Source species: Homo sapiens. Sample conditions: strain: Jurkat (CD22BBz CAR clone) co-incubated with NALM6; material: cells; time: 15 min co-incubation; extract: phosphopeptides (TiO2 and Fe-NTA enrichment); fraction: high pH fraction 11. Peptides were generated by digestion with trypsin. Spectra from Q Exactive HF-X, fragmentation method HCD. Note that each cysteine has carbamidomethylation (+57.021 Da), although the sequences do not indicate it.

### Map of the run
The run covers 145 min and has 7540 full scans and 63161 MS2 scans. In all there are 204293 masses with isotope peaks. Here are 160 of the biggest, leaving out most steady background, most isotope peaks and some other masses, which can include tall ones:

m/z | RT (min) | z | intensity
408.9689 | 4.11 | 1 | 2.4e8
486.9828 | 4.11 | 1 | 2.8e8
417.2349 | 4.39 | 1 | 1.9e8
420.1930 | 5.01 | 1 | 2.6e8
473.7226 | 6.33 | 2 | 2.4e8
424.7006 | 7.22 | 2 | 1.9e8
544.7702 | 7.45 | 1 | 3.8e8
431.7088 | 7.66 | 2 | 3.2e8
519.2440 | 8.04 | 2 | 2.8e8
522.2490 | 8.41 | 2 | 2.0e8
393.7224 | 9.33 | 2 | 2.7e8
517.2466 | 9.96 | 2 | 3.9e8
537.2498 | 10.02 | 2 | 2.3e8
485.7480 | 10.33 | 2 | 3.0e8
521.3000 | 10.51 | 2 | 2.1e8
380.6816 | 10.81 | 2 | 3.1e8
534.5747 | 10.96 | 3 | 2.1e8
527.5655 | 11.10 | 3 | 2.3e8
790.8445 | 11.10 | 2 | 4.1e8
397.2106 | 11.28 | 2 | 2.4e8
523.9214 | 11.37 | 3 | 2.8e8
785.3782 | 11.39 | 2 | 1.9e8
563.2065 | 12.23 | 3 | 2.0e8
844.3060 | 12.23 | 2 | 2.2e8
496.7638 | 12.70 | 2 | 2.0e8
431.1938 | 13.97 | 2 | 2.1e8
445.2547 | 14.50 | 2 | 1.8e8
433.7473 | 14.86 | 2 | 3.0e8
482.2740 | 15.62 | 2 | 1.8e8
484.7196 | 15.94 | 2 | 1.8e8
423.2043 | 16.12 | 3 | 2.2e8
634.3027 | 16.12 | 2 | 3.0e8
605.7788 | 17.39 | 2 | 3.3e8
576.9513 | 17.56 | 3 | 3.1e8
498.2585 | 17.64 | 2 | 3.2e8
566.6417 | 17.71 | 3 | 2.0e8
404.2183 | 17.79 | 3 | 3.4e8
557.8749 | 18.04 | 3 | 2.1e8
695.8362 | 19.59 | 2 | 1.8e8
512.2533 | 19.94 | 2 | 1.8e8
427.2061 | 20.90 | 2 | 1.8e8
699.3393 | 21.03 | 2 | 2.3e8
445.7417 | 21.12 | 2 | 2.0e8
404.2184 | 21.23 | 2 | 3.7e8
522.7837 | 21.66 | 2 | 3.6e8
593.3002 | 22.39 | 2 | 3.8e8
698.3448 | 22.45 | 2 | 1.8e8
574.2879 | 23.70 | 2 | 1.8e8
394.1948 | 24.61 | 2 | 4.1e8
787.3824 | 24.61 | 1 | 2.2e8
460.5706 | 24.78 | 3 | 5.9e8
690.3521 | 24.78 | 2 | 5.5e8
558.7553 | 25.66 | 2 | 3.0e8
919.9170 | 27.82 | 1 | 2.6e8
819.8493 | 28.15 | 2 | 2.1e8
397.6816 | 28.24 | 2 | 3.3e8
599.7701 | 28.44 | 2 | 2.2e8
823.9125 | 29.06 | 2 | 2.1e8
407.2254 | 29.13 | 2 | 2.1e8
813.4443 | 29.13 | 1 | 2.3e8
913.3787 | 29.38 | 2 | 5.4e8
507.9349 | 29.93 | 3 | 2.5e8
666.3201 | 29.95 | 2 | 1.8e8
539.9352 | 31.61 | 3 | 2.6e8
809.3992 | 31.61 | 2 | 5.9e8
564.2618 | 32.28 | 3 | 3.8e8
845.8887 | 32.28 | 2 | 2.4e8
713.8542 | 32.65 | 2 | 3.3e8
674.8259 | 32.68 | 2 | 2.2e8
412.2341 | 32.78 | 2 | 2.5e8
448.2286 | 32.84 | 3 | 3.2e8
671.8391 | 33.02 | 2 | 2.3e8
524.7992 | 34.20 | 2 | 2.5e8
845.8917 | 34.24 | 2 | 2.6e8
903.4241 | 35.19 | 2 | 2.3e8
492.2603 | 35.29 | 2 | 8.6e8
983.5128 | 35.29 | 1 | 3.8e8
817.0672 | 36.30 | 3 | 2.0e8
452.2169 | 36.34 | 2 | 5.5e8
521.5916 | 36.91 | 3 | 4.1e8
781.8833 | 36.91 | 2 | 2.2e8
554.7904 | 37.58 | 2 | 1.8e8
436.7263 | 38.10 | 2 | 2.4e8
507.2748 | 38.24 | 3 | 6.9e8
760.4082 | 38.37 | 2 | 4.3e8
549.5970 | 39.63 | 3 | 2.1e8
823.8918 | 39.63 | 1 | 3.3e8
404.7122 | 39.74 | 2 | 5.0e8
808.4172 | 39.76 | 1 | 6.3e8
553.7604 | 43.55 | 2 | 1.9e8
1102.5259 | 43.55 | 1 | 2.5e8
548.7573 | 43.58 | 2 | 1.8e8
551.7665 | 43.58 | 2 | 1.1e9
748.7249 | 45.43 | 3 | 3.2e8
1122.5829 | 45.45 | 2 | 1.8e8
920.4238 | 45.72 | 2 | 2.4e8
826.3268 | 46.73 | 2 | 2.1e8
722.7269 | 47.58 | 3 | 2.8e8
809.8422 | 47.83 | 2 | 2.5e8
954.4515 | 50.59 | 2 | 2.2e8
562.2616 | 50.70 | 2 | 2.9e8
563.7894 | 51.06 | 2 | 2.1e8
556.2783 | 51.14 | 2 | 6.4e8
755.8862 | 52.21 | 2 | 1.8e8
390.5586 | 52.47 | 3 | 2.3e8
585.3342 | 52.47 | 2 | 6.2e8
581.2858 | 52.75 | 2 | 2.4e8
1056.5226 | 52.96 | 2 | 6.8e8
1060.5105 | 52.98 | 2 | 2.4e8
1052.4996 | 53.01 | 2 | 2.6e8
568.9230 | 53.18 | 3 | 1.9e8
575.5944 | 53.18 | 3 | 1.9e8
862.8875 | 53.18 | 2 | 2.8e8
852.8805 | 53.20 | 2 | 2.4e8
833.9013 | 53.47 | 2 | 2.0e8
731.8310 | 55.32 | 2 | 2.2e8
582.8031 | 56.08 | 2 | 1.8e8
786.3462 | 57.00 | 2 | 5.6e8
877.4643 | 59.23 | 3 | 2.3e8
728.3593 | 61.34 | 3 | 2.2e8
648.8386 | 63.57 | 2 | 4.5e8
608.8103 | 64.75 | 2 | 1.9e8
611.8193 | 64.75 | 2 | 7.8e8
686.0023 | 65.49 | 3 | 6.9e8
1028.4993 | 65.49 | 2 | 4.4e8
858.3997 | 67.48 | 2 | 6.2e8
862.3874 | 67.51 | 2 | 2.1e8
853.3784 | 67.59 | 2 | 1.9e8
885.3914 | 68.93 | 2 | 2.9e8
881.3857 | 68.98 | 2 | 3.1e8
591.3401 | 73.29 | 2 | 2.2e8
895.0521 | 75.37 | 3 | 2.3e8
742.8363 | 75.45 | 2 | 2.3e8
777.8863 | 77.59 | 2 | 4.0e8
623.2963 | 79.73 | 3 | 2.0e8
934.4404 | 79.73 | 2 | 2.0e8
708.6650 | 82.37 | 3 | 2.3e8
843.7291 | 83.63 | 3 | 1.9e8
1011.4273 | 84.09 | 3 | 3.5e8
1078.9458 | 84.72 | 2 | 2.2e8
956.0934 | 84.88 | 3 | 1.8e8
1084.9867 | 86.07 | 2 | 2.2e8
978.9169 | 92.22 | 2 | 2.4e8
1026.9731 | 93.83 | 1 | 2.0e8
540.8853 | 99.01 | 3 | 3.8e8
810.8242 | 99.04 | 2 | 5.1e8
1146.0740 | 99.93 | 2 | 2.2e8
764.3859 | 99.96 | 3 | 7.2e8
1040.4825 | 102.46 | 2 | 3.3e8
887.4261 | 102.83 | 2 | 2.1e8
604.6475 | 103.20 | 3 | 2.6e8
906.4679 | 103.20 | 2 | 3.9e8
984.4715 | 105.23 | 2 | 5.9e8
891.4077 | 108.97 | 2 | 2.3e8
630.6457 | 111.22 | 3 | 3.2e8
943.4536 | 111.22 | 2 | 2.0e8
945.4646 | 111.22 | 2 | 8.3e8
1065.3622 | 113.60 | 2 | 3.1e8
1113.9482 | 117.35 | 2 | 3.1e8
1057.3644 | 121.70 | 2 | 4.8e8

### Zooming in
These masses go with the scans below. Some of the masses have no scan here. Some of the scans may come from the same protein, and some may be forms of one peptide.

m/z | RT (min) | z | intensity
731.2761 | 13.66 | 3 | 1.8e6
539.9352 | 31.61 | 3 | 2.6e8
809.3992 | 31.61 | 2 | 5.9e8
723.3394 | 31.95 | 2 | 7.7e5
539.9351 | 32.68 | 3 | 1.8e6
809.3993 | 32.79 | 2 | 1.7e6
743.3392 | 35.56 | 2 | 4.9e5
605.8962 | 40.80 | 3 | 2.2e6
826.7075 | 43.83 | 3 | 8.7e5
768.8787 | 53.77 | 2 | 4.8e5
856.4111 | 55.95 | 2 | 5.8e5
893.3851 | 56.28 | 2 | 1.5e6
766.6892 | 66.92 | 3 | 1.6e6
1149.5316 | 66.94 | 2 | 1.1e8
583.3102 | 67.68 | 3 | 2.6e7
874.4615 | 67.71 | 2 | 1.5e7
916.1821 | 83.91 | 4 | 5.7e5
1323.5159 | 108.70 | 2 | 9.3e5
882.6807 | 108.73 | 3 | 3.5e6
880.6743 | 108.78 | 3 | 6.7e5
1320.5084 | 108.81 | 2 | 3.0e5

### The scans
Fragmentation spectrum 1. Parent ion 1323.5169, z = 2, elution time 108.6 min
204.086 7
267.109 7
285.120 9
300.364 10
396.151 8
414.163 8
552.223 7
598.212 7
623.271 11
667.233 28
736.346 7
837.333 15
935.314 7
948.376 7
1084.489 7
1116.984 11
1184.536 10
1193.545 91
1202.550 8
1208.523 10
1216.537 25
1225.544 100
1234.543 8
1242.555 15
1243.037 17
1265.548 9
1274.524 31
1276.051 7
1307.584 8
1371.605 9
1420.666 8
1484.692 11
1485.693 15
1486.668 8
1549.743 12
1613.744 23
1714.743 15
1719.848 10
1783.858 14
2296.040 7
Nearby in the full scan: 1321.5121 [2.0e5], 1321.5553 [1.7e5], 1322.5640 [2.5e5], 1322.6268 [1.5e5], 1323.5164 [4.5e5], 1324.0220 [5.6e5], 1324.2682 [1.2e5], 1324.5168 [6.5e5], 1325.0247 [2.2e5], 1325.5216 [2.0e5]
Peak labels: 285.12 = y(2) +EH, 414.16 = y(3) +E, 552.22 = b(4), 623.27 = b(5) +A, 736.35 = b(6) +I, 1242.56 = b(11), 1371.61 = b(12) +E, 1484.69 = b(13) +I, 1613.74 = b(14) +E, 1783.86 = b(16) +GL, 267.11 = y(2)-H2O, 396.15 = y(3)-H2O, 598.21 = y(5)-H3PO4, 935.31 = y(8)-H3PO4, 1225.54 = b(11)-NH3, 1549.74 = b(14)-CH4SO, 1719.85 = b(16)-CH4SO, 1274.52 = p-H3PO4^2+, 1485.69 = b(13) M+1
Peptide: AFWM[+15.9949]AIGGDR[+6.0201]DEIEGLS[+79.9663]S[+79.9663]DEEH, 0.99
Source protein: Alpha- and gamma-adaptin-binding protein p34 (AAGAB, Q6PD74)

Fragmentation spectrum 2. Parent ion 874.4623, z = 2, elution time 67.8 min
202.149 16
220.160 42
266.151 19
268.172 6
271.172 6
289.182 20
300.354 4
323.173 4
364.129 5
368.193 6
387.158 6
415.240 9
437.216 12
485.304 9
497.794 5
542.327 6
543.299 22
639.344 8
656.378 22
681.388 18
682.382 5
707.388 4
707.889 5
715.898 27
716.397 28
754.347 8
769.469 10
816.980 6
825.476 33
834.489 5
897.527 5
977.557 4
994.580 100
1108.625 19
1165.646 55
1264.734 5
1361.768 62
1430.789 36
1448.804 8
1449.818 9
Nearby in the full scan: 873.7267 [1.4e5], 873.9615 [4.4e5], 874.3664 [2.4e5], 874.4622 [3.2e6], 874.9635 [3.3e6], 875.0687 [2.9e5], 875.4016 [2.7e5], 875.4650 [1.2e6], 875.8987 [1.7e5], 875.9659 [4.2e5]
Peak labels: 268.17 = y(2) +SR[+6.0201], 415.24 = y(3) +F, 543.30 = y(4) +Q, 656.38 = y(5) +I, 769.47 = y(6) +L, 897.53 = y(7) +Q, 994.58 = y(8) +P, 497.79 = y(8)^2+, 1108.63 = y(9) +N, 1165.65 = y(10) +G, 1361.77 = y(12) +PV, 681.39 = y(12)^2+, 220.16 = b(2) +SK[+4.0251], 387.16 = b(3) +S[+79.9663], 754.35 = b(7), 977.56 = y(8)-NH3, 1430.79 = y(13)-H3PO4, 715.90 = y(13)-H3PO4^2+, 202.15 = b(2)-H2O, 289.18 = b(3)-H3PO4, 485.30 = b(5)-H3PO4, 542.33 = b(6)-H3PO4, 825.48 = p-H3PO4^2+, 364.13 = int(S[+79.9663]PV), 368.19 = int(PVGN), 716.40 = y(13)-H3PO4^2+ M+1
Peptide: SK[+4.0251]S[+79.9663]PVGNPQLIQFSR[+6.0201], 0.98
Source protein: Meiosis regulator and mRNA stability factor 1 (MARF1, Q9Y4F3)

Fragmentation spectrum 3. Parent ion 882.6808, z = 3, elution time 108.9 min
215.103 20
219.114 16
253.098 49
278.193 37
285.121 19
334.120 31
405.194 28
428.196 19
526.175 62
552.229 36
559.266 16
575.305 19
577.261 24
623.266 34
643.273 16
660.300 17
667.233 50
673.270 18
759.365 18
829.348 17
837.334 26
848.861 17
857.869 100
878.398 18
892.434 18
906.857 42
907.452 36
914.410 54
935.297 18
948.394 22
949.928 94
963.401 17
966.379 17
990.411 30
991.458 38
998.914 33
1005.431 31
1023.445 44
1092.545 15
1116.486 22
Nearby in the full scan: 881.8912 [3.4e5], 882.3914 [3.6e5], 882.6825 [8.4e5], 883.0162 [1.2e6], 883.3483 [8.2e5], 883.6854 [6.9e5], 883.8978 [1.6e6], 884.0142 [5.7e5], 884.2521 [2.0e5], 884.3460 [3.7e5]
The same neutral mass as scan 1, in a different charge state and at about the same time. Recurring here: that scan's b(4), b(5) and y(2).
Peak labels: 285.12 = y(2) +EH, 219.11 = b(2) +AF, 405.19 = b(3) +W, 552.23 = b(4) +M[+15.9949], 623.27 = b(5) +A, 892.43 = b(16)^2+, 906.86 = y(16)-H3PO4^2+, 963.40 = y(17)-H3PO4^2+, 998.91 = y(18)-H3PO4^2+, 559.27 = b(5)-CH4SO
Peptide: AFWM[+15.9949]AIGGDR[+6.0201]DEIEGLS[+79.9663]S[+79.9663]DEEH, 0.90
Source protein: Alpha- and gamma-adaptin-binding protein p34 (AAGAB, Q6PD74)

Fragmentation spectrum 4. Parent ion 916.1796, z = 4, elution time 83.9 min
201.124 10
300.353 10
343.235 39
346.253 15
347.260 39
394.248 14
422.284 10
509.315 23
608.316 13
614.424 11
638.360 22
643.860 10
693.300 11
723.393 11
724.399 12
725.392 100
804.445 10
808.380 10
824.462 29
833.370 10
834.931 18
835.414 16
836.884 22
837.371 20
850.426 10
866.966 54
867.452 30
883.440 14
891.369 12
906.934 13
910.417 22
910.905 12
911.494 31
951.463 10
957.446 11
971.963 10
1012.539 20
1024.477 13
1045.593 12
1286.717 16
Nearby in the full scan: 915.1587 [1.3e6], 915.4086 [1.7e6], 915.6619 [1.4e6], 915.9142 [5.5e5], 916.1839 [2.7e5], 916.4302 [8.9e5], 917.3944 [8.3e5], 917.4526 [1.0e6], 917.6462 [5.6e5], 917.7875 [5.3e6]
Peak labels: 422.28 = y(3) +LQR[+6.0201], 509.32 = y(4) +S, 638.36 = y(5) +E, 725.39 = y(6) +S, 824.46 = y(7) +V, 911.49 = y(8) +S, 1012.54 = y(9) +T, 608.32 = b(5), 804.45 = b(7) +PV, 1045.59 = b(9) +LQ
Peptide: TQQLHPVLQK[+4.0251]PS[+79.9663]VFGNDSDDDDETSVSESLQR[+6.0201], 0.60; else TQQLHPVLQK[+4.0251]PSVFGNDS[+79.9663]DDDDETSVSESLQR[+6.0201], 0.30
The peaks do not settle the modification site.
Source protein: Nuclear speckle splicing regulatory protein 1 (NSRP1, Q9H0G5)

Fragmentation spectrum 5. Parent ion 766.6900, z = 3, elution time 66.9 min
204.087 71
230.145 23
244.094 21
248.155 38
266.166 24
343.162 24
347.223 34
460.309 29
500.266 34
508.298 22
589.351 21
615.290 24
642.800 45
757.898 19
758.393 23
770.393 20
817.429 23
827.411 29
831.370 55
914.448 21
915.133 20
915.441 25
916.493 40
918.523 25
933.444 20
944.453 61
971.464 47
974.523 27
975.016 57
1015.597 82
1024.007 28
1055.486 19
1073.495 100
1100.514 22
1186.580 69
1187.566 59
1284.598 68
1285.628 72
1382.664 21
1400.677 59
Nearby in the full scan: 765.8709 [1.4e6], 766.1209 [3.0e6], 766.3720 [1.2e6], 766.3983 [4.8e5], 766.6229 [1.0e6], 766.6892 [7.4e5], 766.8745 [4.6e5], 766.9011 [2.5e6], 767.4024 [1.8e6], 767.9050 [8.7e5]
Peak labels: 770.39 = y(7), 827.41 = y(8) +G, 914.45 = y(9) +S, 971.46 = y(10) +G, 1100.51 = y(11) +E, 1284.60 = y(13) +PS, 642.80 = y(13)^2+, 817.43 = b(10)-H3PO4, 916.49 = b(11)-H3PO4
Peptide: T[+79.9663]PAAPASPAAVPSEGSGGSTTGWR[+6.0201], 0.60; else TPAAPAS[+79.9663]PAAVPSEGSGGSTTGWR[+6.0201], 0.25
The peaks do not settle the modification site.
Source protein: Major centromere autoantigen B (CENPB, P07199)

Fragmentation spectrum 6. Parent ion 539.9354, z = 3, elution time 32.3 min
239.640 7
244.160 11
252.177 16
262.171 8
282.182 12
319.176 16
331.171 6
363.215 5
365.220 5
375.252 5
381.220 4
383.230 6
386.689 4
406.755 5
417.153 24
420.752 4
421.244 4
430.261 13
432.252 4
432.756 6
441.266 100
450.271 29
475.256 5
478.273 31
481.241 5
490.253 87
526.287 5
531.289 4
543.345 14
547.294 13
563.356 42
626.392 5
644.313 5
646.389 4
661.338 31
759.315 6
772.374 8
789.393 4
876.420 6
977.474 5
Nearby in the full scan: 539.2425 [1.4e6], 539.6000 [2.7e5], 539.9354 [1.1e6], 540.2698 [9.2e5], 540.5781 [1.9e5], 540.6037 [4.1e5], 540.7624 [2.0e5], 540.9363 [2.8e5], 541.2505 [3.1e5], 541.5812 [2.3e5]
Peak labels: 252.18 = y(2) +AR[+6.0201], 381.22 = y(3) +E, 478.27 = y(4) +P, 239.64 = y(4)^2+, 759.32 = y(6) +NS[+79.9663], 262.17 = b(2) +K[+4.0251]E, 430.26 = b(4) +PA, 543.35 = b(5) +I, 547.29 = y(5)-H3PO4, 661.34 = y(6)-H3PO4, 331.17 = y(6)-H3PO4^2+, 789.39 = y(7)-H3PO4, 977.47 = y(9)-H3PO4, 244.16 = b(2)-H2O, 421.24 = b(8)-H2O^2+, 282.18 = int(PAI), 383.23 = int(PAIT)
Peptide: K[+4.0251]EPAITSQNS[+79.9663]PEAR[+6.0201], 0.99
Source protein: Transcription elongation factor A protein 1 (TCEA1, P23193)

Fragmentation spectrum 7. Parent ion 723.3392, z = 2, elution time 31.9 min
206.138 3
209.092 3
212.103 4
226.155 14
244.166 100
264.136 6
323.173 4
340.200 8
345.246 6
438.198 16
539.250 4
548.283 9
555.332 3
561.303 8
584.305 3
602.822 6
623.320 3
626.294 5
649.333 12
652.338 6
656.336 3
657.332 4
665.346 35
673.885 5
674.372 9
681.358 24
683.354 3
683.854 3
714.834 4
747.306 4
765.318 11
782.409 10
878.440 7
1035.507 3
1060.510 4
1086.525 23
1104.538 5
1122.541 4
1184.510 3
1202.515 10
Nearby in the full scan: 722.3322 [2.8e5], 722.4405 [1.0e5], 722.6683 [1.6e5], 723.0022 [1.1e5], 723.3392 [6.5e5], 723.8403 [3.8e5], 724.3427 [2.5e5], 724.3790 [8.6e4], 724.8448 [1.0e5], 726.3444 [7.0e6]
Peak labels: 244.17 = y(2) +PK, 584.31 = y(6), 681.36 = y(7) +P, 782.41 = y(8) +T, 561.30 = y(11)^2+ +PNK, 765.32 = b(6), 1202.52 = b(11), 226.16 = y(2)-H2O, 602.82 = y(12)-H3PO4^2+, 438.20 = b(4)-H3PO4, 747.31 = b(6)-H2O, 1104.54 = b(11)-H3PO4, 1184.51 = b(11)-H2O, 212.10 = int(PN), 323.17 = int(PPGA), 340.20 = int(PNK)
Peptide: [+42.0106]-TT[+79.9663]PNKTPPGADPK, 0.98
Source protein: Anaphase-promoting complex subunit 10 (ANAPC10, Q9UM13)

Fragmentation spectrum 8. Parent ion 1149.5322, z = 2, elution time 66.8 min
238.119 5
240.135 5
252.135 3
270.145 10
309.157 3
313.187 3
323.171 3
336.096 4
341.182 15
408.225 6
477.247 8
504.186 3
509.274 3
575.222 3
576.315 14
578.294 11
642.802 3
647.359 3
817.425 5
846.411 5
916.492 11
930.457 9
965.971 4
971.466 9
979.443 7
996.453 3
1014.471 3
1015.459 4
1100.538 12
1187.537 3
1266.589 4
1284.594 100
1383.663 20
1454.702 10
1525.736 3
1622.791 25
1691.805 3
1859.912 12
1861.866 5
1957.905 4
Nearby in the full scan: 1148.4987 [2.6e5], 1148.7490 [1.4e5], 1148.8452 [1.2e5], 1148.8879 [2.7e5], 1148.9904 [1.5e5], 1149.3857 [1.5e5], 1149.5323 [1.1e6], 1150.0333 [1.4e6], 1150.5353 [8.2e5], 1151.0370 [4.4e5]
Peak labels: 971.47 = y(10), 1187.54 = y(12) +SE, 1284.59 = y(13) +P, 642.80 = y(13)^2+, 1383.66 = y(14) +V, 1454.70 = y(15) +A, 1525.74 = y(16) +A, 1622.79 = y(17) +P, 979.44 = y(20)^2+ +PAS[+79.9663], 270.15 = b(3) +TPA, 341.18 = b(4) +A, 509.27 = b(6) +PA, 1014.47 = b(11), 1266.59 = y(13)-H2O, 1691.81 = y(18)-H3PO4, 846.41 = y(18)-H3PO4^2+, 1859.91 = y(20)-H3PO4, 930.46 = y(20)-H3PO4^2+, 965.97 = y(21)-H3PO4^2+, 252.14 = b(3)-H2O, 323.17 = b(4)-H2O, 578.29 = b(7)-H3PO4, 817.43 = b(10)-H3PO4, 916.49 = b(11)-H3PO4, 996.45 = b(11)-H2O, 313.19 = a(4), 1100.54 = p-H3PO4^2+, 240.14 = int(PAA), 336.10 = int(PAS[+79.9663]), 408.23 = int(PAAPA), 504.19 = int(PAS[+79.9663]PA), 575.22 = int(PAAPAS[+79.9663])
Peptide: TPAAPAS[+79.9663]PAAVPSEGSGGSTTGWR[+6.0201], 0.90
Source protein: Major centromere autoantigen B (CENPB, P07199)

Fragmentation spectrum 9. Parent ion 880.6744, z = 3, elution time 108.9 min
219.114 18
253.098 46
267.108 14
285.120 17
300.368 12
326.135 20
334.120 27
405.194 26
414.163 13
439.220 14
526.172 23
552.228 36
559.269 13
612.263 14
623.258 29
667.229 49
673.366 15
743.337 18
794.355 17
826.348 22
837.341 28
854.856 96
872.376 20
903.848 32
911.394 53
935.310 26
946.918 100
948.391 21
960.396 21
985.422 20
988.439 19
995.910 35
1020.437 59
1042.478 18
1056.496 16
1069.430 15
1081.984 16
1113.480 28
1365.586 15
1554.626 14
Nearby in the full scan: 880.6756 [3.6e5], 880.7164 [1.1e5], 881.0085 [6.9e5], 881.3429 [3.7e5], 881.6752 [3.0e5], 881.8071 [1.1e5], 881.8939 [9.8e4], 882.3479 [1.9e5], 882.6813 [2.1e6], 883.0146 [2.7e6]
Compared with scan 1, the neutral mass is about 6.02 Da lighter. Recurring here: scan 1's b(4), b(5), y(2) and y(3). Shifted by that mass: that scan's b(12) to 1365.59.
Peak labels: 285.12 = y(2) +EH, 414.16 = y(3) +E, 219.11 = b(2) +AF, 405.19 = b(3) +W, 552.23 = b(4) +M[+15.9949], 623.26 = b(5) +A, 1365.59 = b(12), 267.11 = y(2)-H2O, 935.31 = y(8)-H3PO4, 903.85 = y(16)-H3PO4^2+, 960.40 = y(17)-H3PO4^2+, 995.91 = y(18)-H3PO4^2+, 1069.43 = y(19)-H3PO4^2+, 559.27 = b(5)-CH4SO
Peptide: AFWM[+15.9949]AIGGDRDEIEGLS[+79.9663]S[+79.9663]DEEH, 0.90
Source protein: Alpha- and gamma-adaptin-binding protein p34 (AAGAB, Q6PD74)

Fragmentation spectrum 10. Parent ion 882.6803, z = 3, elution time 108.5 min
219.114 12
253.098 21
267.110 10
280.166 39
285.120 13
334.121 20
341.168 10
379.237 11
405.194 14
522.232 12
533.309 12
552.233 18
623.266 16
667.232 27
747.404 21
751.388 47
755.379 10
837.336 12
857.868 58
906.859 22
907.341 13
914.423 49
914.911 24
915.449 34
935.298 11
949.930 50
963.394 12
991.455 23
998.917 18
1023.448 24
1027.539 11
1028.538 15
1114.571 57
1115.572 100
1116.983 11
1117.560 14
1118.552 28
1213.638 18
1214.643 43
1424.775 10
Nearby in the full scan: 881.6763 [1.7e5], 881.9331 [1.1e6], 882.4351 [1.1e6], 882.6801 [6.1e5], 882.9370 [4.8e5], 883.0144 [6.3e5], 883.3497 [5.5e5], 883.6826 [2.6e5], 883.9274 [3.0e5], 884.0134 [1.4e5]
The same neutral mass as scan 1, at another charge and at about the same time. Shared peaks include scan 1's b(4), b(5) and y(2).
Peak labels: 285.12 = y(2) +EH, 219.11 = b(2) +AF, 405.19 = b(3) +W, 552.23 = b(4) +M[+15.9949], 623.27 = b(5) +A, 267.11 = y(2)-H2O, 906.86 = y(16)-H3PO4^2+, 963.39 = y(17)-H3PO4^2+, 998.92 = y(18)-H3PO4^2+
Peptide: AFWM[+15.9949]AIGGDR[+6.0201]DEIEGLS[+79.9663]S[+79.9663]DEEH, 0.90
Source protein: Alpha- and gamma-adaptin-binding protein p34 (AAGAB, Q6PD74)

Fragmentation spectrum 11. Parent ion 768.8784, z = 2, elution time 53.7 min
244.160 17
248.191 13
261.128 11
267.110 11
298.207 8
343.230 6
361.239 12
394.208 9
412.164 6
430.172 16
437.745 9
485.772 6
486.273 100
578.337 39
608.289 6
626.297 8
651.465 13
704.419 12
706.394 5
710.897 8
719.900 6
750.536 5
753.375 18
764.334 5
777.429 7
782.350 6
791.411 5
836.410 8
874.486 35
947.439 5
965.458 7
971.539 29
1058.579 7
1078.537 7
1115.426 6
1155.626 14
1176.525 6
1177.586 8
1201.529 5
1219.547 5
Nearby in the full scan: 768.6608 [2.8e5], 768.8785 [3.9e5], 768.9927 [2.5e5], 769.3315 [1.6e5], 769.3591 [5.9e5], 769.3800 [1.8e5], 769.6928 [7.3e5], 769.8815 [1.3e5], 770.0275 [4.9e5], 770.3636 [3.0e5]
Peak labels: 298.21 = y(2) +FK[+4.0251], 753.38 = y(6), 1176.53 = y(9) +IET[+79.9663], 361.24 = b(3) +EK[+4.0251]V, 836.41 = y(7)-H3PO4, 965.46 = y(8)-H3PO4, 1078.54 = y(9)-H3PO4, 1177.59 = y(10)-H3PO4, 244.16 = b(2)-H2O, 343.23 = b(3)-H2O, 719.90 = p-H3PO4^2+
Peptide: EK[+4.0251]VIET[+79.9663]PENDFK[+4.0251], 0.99
Source protein: Nuclear speckle splicing regulatory protein 1 (NSRP1, Q9H0G5)

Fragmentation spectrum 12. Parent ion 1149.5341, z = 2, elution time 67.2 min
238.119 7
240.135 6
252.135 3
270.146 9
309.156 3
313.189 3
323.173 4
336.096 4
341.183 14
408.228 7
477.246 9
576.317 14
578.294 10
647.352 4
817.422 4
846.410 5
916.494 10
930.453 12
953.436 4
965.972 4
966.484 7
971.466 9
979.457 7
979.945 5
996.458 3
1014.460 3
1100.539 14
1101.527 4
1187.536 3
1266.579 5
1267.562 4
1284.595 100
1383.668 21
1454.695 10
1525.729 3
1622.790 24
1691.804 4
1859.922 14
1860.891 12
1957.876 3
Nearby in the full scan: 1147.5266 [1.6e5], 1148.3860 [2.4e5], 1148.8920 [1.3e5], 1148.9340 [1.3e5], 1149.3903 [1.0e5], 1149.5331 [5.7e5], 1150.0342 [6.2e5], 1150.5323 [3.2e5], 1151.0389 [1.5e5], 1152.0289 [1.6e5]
Same precursor as scan 8 and at about the same time. Shared peaks include scan 8's y(10), y(12), y(13), y(14), y(15), y(16), y(17) and y(20)^2+.
Peak labels: 971.47 = y(10), 1187.54 = y(12) +SE, 1284.60 = y(13) +P, 1383.67 = y(14) +V, 1454.70 = y(15) +A, 1525.73 = y(16) +A, 1622.79 = y(17) +P, 1957.88 = y(20) +PAS[+79.9663], 979.46 = y(20)^2+, 270.15 = b(3) +TPA, 341.18 = b(4) +A, 1014.46 = b(11), 1266.58 = y(13)-H2O, 1267.56 = y(13)-NH3, 1691.80 = y(18)-H3PO4, 846.41 = y(18)-H3PO4^2+, 1859.92 = y(20)-H3PO4, 930.45 = y(20)-H3PO4^2+, 965.97 = y(21)-H3PO4^2+, 252.14 = b(3)-H2O, 323.17 = b(4)-H2O, 578.29 = b(7)-H3PO4, 817.42 = b(10)-H3PO4, 916.49 = b(11)-H3PO4, 996.46 = b(11)-H2O, 313.19 = a(4), 1100.54 = p-H3PO4^2+, 240.14 = int(PAA), 336.10 = int(PAS[+79.9663]), 408.23 = int(PAAPA)
Peptide: TPAAPAS[+79.9663]PAAVPSEGSGGSTTGWR[+6.0201], 0.90
Source protein: Major centromere autoantigen B (CENPB, P07199)

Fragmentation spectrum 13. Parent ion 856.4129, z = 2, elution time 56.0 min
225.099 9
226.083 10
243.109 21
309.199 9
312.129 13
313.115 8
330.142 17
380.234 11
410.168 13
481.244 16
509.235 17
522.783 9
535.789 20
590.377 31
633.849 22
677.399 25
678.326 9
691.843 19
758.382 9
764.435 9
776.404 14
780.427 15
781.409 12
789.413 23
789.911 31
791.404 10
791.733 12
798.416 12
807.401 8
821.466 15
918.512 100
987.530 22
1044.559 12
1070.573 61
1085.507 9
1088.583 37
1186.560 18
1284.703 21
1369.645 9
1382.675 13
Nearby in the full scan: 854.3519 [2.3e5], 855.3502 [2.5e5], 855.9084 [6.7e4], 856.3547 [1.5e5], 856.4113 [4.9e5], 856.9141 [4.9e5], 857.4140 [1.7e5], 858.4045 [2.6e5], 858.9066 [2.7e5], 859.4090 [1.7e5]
Peak labels: 309.20 = y(2) +QR[+6.0201], 380.23 = y(3) +A, 590.38 = y(5) +PL, 677.40 = y(6) +S, 764.44 = y(7) +S, 821.47 = y(8) +G, 918.51 = y(9) +P, 1085.51 = y(10) +S[+79.9663], 1186.56 = y(11) +T, 1382.68 = y(13) +PV, 691.84 = y(13)^2+, 243.11 = b(2) +QN, 330.14 = b(3) +S, 987.53 = y(10)-H3PO4, 1088.58 = y(11)-H3PO4, 1284.70 = y(13)-H3PO4, 225.10 = b(2)-H2O, 226.08 = b(2)-NH3, 312.13 = b(3)-H2O, 313.12 = b(3)-NH3, 410.17 = b(4)-NH3, 509.24 = b(5)-NH3
Peptide: QNSPVTS[+79.9663]PGSSPLAQR[+6.0201], 0.99
Source protein: E3 ubiquitin-protein ligase CBL-B (CBLB, Q13191)

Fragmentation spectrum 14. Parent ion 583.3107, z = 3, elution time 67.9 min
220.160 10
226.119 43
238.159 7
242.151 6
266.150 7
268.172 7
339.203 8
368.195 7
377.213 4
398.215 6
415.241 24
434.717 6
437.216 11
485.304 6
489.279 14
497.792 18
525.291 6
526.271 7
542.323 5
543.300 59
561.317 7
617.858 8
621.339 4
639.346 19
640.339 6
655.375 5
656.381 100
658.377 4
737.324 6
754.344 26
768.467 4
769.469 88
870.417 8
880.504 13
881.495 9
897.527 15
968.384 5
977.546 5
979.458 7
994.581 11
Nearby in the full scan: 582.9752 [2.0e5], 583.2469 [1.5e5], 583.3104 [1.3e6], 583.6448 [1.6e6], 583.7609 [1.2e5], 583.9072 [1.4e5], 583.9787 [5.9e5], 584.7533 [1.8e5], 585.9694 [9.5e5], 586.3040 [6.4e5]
The same neutral mass as scan 2, at another charge and at about the same time. Recurring here: that scan's y(2), y(3), y(4), y(5), y(6), y(7), y(8) and y(8)^2+.
Peak labels: 268.17 = y(2) +SR[+6.0201], 415.24 = y(3) +F, 543.30 = y(4) +Q, 656.38 = y(5) +I, 769.47 = y(6) +L, 897.53 = y(7) +Q, 994.58 = y(8) +P, 497.79 = y(8)^2+, 220.16 = b(2) +SK[+4.0251], 754.34 = b(7), 979.46 = b(9) +PQ, 398.22 = y(3)-NH3, 525.29 = y(4)-H2O, 526.27 = y(4)-NH3, 880.50 = y(7)-NH3, 977.55 = y(8)-NH3, 489.28 = y(8)-NH3^2+, 485.30 = b(5)-H3PO4, 542.32 = b(6)-H3PO4, 737.32 = b(7)-NH3, 377.21 = b(8)-H3PO4^2+, 226.12 = int(PQ), 242.15 = int(QL), 339.20 = int(PQL), 368.20 = int(PVGN)
Peptide: SK[+4.0251]S[+79.9663]PVGNPQLIQFSR[+6.0201], 0.95
Source protein: Meiosis regulator and mRNA stability factor 1 (MARF1, Q9Y4F3)

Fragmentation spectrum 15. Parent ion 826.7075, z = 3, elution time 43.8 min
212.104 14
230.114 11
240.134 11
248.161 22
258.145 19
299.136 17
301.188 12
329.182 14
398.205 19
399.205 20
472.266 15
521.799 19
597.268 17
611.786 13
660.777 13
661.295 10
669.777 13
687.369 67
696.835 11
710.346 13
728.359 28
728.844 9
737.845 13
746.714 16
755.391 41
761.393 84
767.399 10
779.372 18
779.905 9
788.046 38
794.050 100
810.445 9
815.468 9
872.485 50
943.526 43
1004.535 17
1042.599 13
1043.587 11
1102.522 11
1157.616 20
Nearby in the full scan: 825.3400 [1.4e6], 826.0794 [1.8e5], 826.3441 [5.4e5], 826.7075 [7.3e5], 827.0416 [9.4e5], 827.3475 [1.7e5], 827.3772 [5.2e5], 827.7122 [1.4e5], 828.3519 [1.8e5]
Peak labels: 248.16 = y(2) +TK, 687.37 = y(6), 815.47 = y(7) +K, 872.49 = y(8) +G, 943.53 = y(9) +A, 472.27 = y(9)^2+, 1042.60 = y(10) +V, 521.80 = y(10)^2+, 1157.62 = y(11) +D, 258.15 = b(2) +KE, 710.35 = y(13)-H2O^2+, 240.13 = b(2)-H2O, 669.78 = b(11)-H3PO4^2+, 794.05 = p-H3PO4^3+, 212.10 = int(PN)
Peptide: KES[+79.9663]KEEETS[+79.9663]IDVAGKPNEVTK, 0.45; else KES[+79.9663]KEEET[+79.9663]SIDVAGKPNEVTK, 0.25; else KESKEEET[+79.9663]S[+79.9663]IDVAGKPNEVTK, 0.20
The peaks do not settle the modification site.
Source protein: Monocarboxylate transporter 1 (SLC16A1, P53985)

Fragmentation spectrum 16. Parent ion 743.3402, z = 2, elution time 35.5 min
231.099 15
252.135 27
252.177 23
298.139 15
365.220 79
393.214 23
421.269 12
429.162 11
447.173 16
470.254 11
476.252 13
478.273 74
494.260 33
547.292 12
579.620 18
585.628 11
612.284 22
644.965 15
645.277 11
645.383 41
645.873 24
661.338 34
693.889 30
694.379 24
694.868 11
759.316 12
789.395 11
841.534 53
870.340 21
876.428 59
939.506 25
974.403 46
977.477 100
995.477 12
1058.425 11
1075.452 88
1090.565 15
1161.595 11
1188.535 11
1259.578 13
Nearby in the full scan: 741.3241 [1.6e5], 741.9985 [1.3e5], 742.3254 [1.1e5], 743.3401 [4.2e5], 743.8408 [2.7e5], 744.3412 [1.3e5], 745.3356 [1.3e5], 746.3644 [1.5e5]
Compared with scan 6, this peptide measures about 132.12 Da lighter. Shared peaks include scan 6's y(2), y(4) and y(6). Shifted by that mass: that scan's b(4) to 298.14 (b(3) here).
Peak labels: 252.18 = y(2) +AR[+6.0201], 478.27 = y(4) +PE, 645.28 = y(5) +S[+79.9663], 759.32 = y(6) +N, 974.40 = y(8) +SQ, 1075.45 = y(9) +T, 1188.54 = y(10) +I, 1259.58 = y(11) +A, 298.14 = b(3) +EPA, 547.29 = y(5)-H3PO4, 661.34 = y(6)-H3PO4, 789.40 = y(7)-H3PO4, 870.34 = y(7)-NH3, 876.43 = y(8)-H3PO4, 977.48 = y(9)-H3PO4, 1058.43 = y(9)-NH3, 1090.57 = y(10)-H3PO4, 1161.60 = y(11)-H3PO4, 393.21 = b(4)-H2O, 494.26 = b(5)-H2O
Peptide: EPAITSQNS[+79.9663]PEAR[+6.0201], 0.99
Source protein: Transcription elongation factor A protein 1 (TCEA1, P23193)

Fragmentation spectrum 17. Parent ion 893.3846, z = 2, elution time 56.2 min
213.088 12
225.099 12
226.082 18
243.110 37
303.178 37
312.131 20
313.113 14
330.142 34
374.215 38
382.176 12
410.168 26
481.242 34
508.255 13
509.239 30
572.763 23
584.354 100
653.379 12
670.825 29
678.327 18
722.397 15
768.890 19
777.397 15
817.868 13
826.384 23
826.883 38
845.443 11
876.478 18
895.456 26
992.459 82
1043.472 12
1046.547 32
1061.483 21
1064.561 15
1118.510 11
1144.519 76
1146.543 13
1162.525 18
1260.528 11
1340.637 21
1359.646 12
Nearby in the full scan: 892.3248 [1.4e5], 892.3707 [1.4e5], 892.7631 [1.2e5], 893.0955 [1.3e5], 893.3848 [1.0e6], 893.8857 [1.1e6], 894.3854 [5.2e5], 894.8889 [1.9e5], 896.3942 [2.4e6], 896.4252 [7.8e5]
Relative to scan 13, the neutral mass is about 73.94 Da heavier. Shared peaks include that scan's b(2) and b(3). Moved by the same mass: scan 13's y(9) to 992.46.
Peak labels: 303.18 = y(2) +QR, 374.22 = y(3) +A, 584.35 = y(5) +PL, 992.46 = y(9), 243.11 = b(2) +QN, 330.14 = b(3) +S, 653.38 = y(6)-H3PO4, 1061.48 = y(10)-H3PO4, 1162.53 = y(11)-H3PO4, 225.10 = b(2)-H2O, 226.08 = b(2)-NH3, 312.13 = b(3)-H2O, 313.11 = b(3)-NH3, 410.17 = b(4)-NH3, 508.26 = b(5)-H2O, 509.24 = b(5)-NH3
Peptide: QNSPVTS[+79.9663]PGSS[+79.9663]PLAQR, 0.95
Source protein: E3 ubiquitin-protein ligase CBL-B (CBLB, Q13191)

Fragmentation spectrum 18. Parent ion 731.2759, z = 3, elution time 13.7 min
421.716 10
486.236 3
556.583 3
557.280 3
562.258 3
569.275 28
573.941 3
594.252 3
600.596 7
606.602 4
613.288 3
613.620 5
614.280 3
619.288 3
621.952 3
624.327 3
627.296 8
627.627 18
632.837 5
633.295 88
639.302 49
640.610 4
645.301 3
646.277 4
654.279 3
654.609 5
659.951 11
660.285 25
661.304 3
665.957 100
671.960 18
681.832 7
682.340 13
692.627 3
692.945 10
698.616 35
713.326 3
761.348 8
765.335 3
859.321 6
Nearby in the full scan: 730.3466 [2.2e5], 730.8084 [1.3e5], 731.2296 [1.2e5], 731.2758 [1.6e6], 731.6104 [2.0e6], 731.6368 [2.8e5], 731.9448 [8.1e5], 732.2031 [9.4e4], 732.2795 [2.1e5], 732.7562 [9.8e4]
Peak labels: 557.28 = y(5), 421.72 = y(7)^2+ +ER, 486.24 = y(8)^2+ +E, 569.28 = y(10)-H3PO4^2+, 859.32 = b(7)-H3PO4, 698.62 = p-H3PO4^3+
Peptide: S[+79.9663]QNHSRS[+79.9663]PS[+79.9663]EERGHSTR, 0.50; else SQNHS[+79.9663]RS[+79.9663]PS[+79.9663]EERGHSTR, 0.30
The peaks do not settle the modification site.
Source protein: Nuclear speckle splicing regulatory protein 1 (NSRP1, Q9H0G5), if the peptide is right

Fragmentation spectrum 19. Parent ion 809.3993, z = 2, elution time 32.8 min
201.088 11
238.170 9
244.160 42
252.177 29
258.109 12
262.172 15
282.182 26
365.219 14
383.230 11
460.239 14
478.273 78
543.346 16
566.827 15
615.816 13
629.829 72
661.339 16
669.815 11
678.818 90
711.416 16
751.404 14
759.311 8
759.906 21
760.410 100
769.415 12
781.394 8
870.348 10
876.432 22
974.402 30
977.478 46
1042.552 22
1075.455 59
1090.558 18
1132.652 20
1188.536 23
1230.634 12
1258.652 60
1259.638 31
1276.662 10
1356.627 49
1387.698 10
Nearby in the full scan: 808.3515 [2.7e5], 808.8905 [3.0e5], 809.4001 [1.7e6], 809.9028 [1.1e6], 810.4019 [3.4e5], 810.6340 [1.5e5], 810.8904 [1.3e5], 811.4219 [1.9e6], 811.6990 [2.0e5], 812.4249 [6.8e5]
Same neutral mass as scan 6, at another charge and at about the same time. Recurring here: scan 6's b(2), b(5), y(2), y(4) and y(6).
Peak labels: 252.18 = y(2) +AR[+6.0201], 478.27 = y(4) +PE, 759.31 = y(6) +NS[+79.9663], 974.40 = y(8) +SQ, 1075.46 = y(9) +T, 1188.54 = y(10) +I, 1356.63 = y(12) +PA, 678.82 = y(12)^2+, 262.17 = b(2) +K[+4.0251]E, 543.35 = b(5) +PAI, 661.34 = y(6)-H3PO4, 870.35 = y(7)-NH3, 876.43 = y(8)-H3PO4, 977.48 = y(9)-H3PO4, 1090.56 = y(10)-H3PO4, 1258.65 = y(12)-H3PO4, 629.83 = y(12)-H3PO4^2+, 669.82 = y(12)-H2O^2+, 1387.70 = y(13)-H3PO4, 244.16 = b(2)-H2O, 1042.55 = b(10)-H3PO4, 760.41 = p-H3PO4^2+, 201.09 = int(EA), 282.18 = int(PAI), 383.23 = int(PAIT)
Peptide: K[+4.0251]EPAITSQNS[+79.9663]PEAR[+6.0201], 0.99
Source protein: Transcription elongation factor A protein 1 (TCEA1, P23193)

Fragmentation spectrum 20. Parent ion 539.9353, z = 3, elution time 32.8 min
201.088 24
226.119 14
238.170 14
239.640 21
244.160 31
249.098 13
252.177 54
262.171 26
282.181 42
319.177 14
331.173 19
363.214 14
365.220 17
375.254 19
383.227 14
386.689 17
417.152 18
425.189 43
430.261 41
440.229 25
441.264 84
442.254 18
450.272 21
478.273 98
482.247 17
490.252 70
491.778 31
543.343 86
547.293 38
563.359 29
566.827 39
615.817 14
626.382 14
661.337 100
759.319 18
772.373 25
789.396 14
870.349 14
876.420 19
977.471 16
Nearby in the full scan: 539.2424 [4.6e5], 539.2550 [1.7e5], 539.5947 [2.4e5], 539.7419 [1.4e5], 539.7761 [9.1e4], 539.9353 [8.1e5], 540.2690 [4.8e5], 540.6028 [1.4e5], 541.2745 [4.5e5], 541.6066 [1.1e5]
The same neutral mass as scan 19, at another charge and at about the same time. Shared peaks include that scan's b(2), b(5), y(2), y(4) and y(6).
Peak labels: 252.18 = y(2) +AR[+6.0201], 478.27 = y(4) +PE, 239.64 = y(4)^2+, 759.32 = y(6) +NS[+79.9663], 262.17 = b(2) +K[+4.0251]E, 430.26 = b(4) +PA, 543.34 = b(5) +I, 547.29 = y(5)-H3PO4, 661.34 = y(6)-H3PO4, 331.17 = y(6)-H3PO4^2+, 789.40 = y(7)-H3PO4, 870.35 = y(7)-NH3, 876.42 = y(8)-H3PO4, 977.47 = y(9)-H3PO4, 244.16 = b(2)-H2O, 626.38 = b(6)-H2O, 201.09 = int(EA), 282.18 = int(PAI), 383.23 = int(PAIT)
Peptide: K[+4.0251]EPAITSQNS[+79.9663]PEAR[+6.0201], 0.99
Source protein: Transcription elongation factor A protein 1 (TCEA1, P23193)

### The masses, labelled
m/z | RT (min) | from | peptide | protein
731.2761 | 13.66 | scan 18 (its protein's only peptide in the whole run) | S[+79.9663]QNHSRS[+79.9663]PS[+79.9663]EERGHSTR (only a guess) | NSRP1, if the peptide is right (rests on one peptide)
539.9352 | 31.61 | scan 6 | K[+4.0251]EPAITSQNS[+79.9663]PEAR[+6.0201] | TCEA1
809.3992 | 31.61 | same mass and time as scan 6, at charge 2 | K[+4.0251]EPAITSQNS[+79.9663]PEAR[+6.0201] | TCEA1
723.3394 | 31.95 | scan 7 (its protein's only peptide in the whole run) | [+42.0106]-TT[+79.9663]PNKTPPGADPK | ANAPC10 (rests on one peptide)
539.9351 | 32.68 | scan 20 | K[+4.0251]EPAITSQNS[+79.9663]PEAR[+6.0201] | TCEA1
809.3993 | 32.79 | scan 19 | K[+4.0251]EPAITSQNS[+79.9663]PEAR[+6.0201] | TCEA1
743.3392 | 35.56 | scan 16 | EPAITSQNS[+79.9663]PEAR[+6.0201] | TCEA1
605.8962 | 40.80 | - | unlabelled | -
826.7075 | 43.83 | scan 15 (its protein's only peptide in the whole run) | KES[+79.9663]KEEETS[+79.9663]IDVAGKPNEVTK (site uncertain) | SLC16A1 (rests on one peptide)
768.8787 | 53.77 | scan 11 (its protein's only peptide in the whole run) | EK[+4.0251]VIET[+79.9663]PENDFK[+4.0251] | NSRP1 (rests on one peptide)
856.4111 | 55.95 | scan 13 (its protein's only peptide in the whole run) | QNSPVTS[+79.9663]PGSSPLAQR[+6.0201] | CBLB (rests on one peptide)
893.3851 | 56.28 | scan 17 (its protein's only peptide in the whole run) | QNSPVTS[+79.9663]PGSS[+79.9663]PLAQR | CBLB (rests on one peptide)
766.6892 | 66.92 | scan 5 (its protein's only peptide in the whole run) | T[+79.9663]PAAPASPAAVPSEGSGGSTTGWR[+6.0201] (site uncertain) | CENPB (rests on one peptide)
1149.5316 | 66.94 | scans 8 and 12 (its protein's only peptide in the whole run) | TPAAPAS[+79.9663]PAAVPSEGSGGSTTGWR[+6.0201] | CENPB (rests on one peptide)
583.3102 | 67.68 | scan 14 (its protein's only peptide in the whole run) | SK[+4.0251]S[+79.9663]PVGNPQLIQFSR[+6.0201] | MARF1 (rests on one peptide)
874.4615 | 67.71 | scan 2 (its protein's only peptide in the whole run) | SK[+4.0251]S[+79.9663]PVGNPQLIQFSR[+6.0201] | MARF1 (rests on one peptide)
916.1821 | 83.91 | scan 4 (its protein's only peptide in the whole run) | TQQLHPVLQK[+4.0251]PS[+79.9663]VFGNDSDDDDETSVSESLQR[+6.0201] (site uncertain) | NSRP1 (rests on one peptide)
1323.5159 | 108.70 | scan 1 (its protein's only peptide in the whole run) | AFWM[+15.9949]AIGGDR[+6.0201]DEIEGLS[+79.9663]S[+79.9663]DEEH | AAGAB (rests on one peptide)
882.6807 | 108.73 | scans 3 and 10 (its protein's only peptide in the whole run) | AFWM[+15.9949]AIGGDR[+6.0201]DEIEGLS[+79.9663]S[+79.9663]DEEH | AAGAB (rests on one peptide)
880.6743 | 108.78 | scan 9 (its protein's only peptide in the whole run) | AFWM[+15.9949]AIGGDRDEIEGLS[+79.9663]S[+79.9663]DEEH | AAGAB (rests on one peptide)
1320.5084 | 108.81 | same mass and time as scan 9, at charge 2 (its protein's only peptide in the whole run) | AFWM[+15.9949]AIGGDRDEIEGLS[+79.9663]S[+79.9663]DEEH | AAGAB (rests on one peptide)

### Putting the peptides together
- Scans 4 and 11: 2 peptides of Nuclear speckle splicing regulatory protein 1 (NSRP1, Q9H0G5). These scans cover residues 16-47 and 270-281 of its 558 residues. Scan 18 may belong here too.
- Scans 6, 16, 19 and 20: 2 peptides of Transcription elongation factor A protein 1 (TCEA1, P23193). These scans cover residues 91-104 of its 301 residues.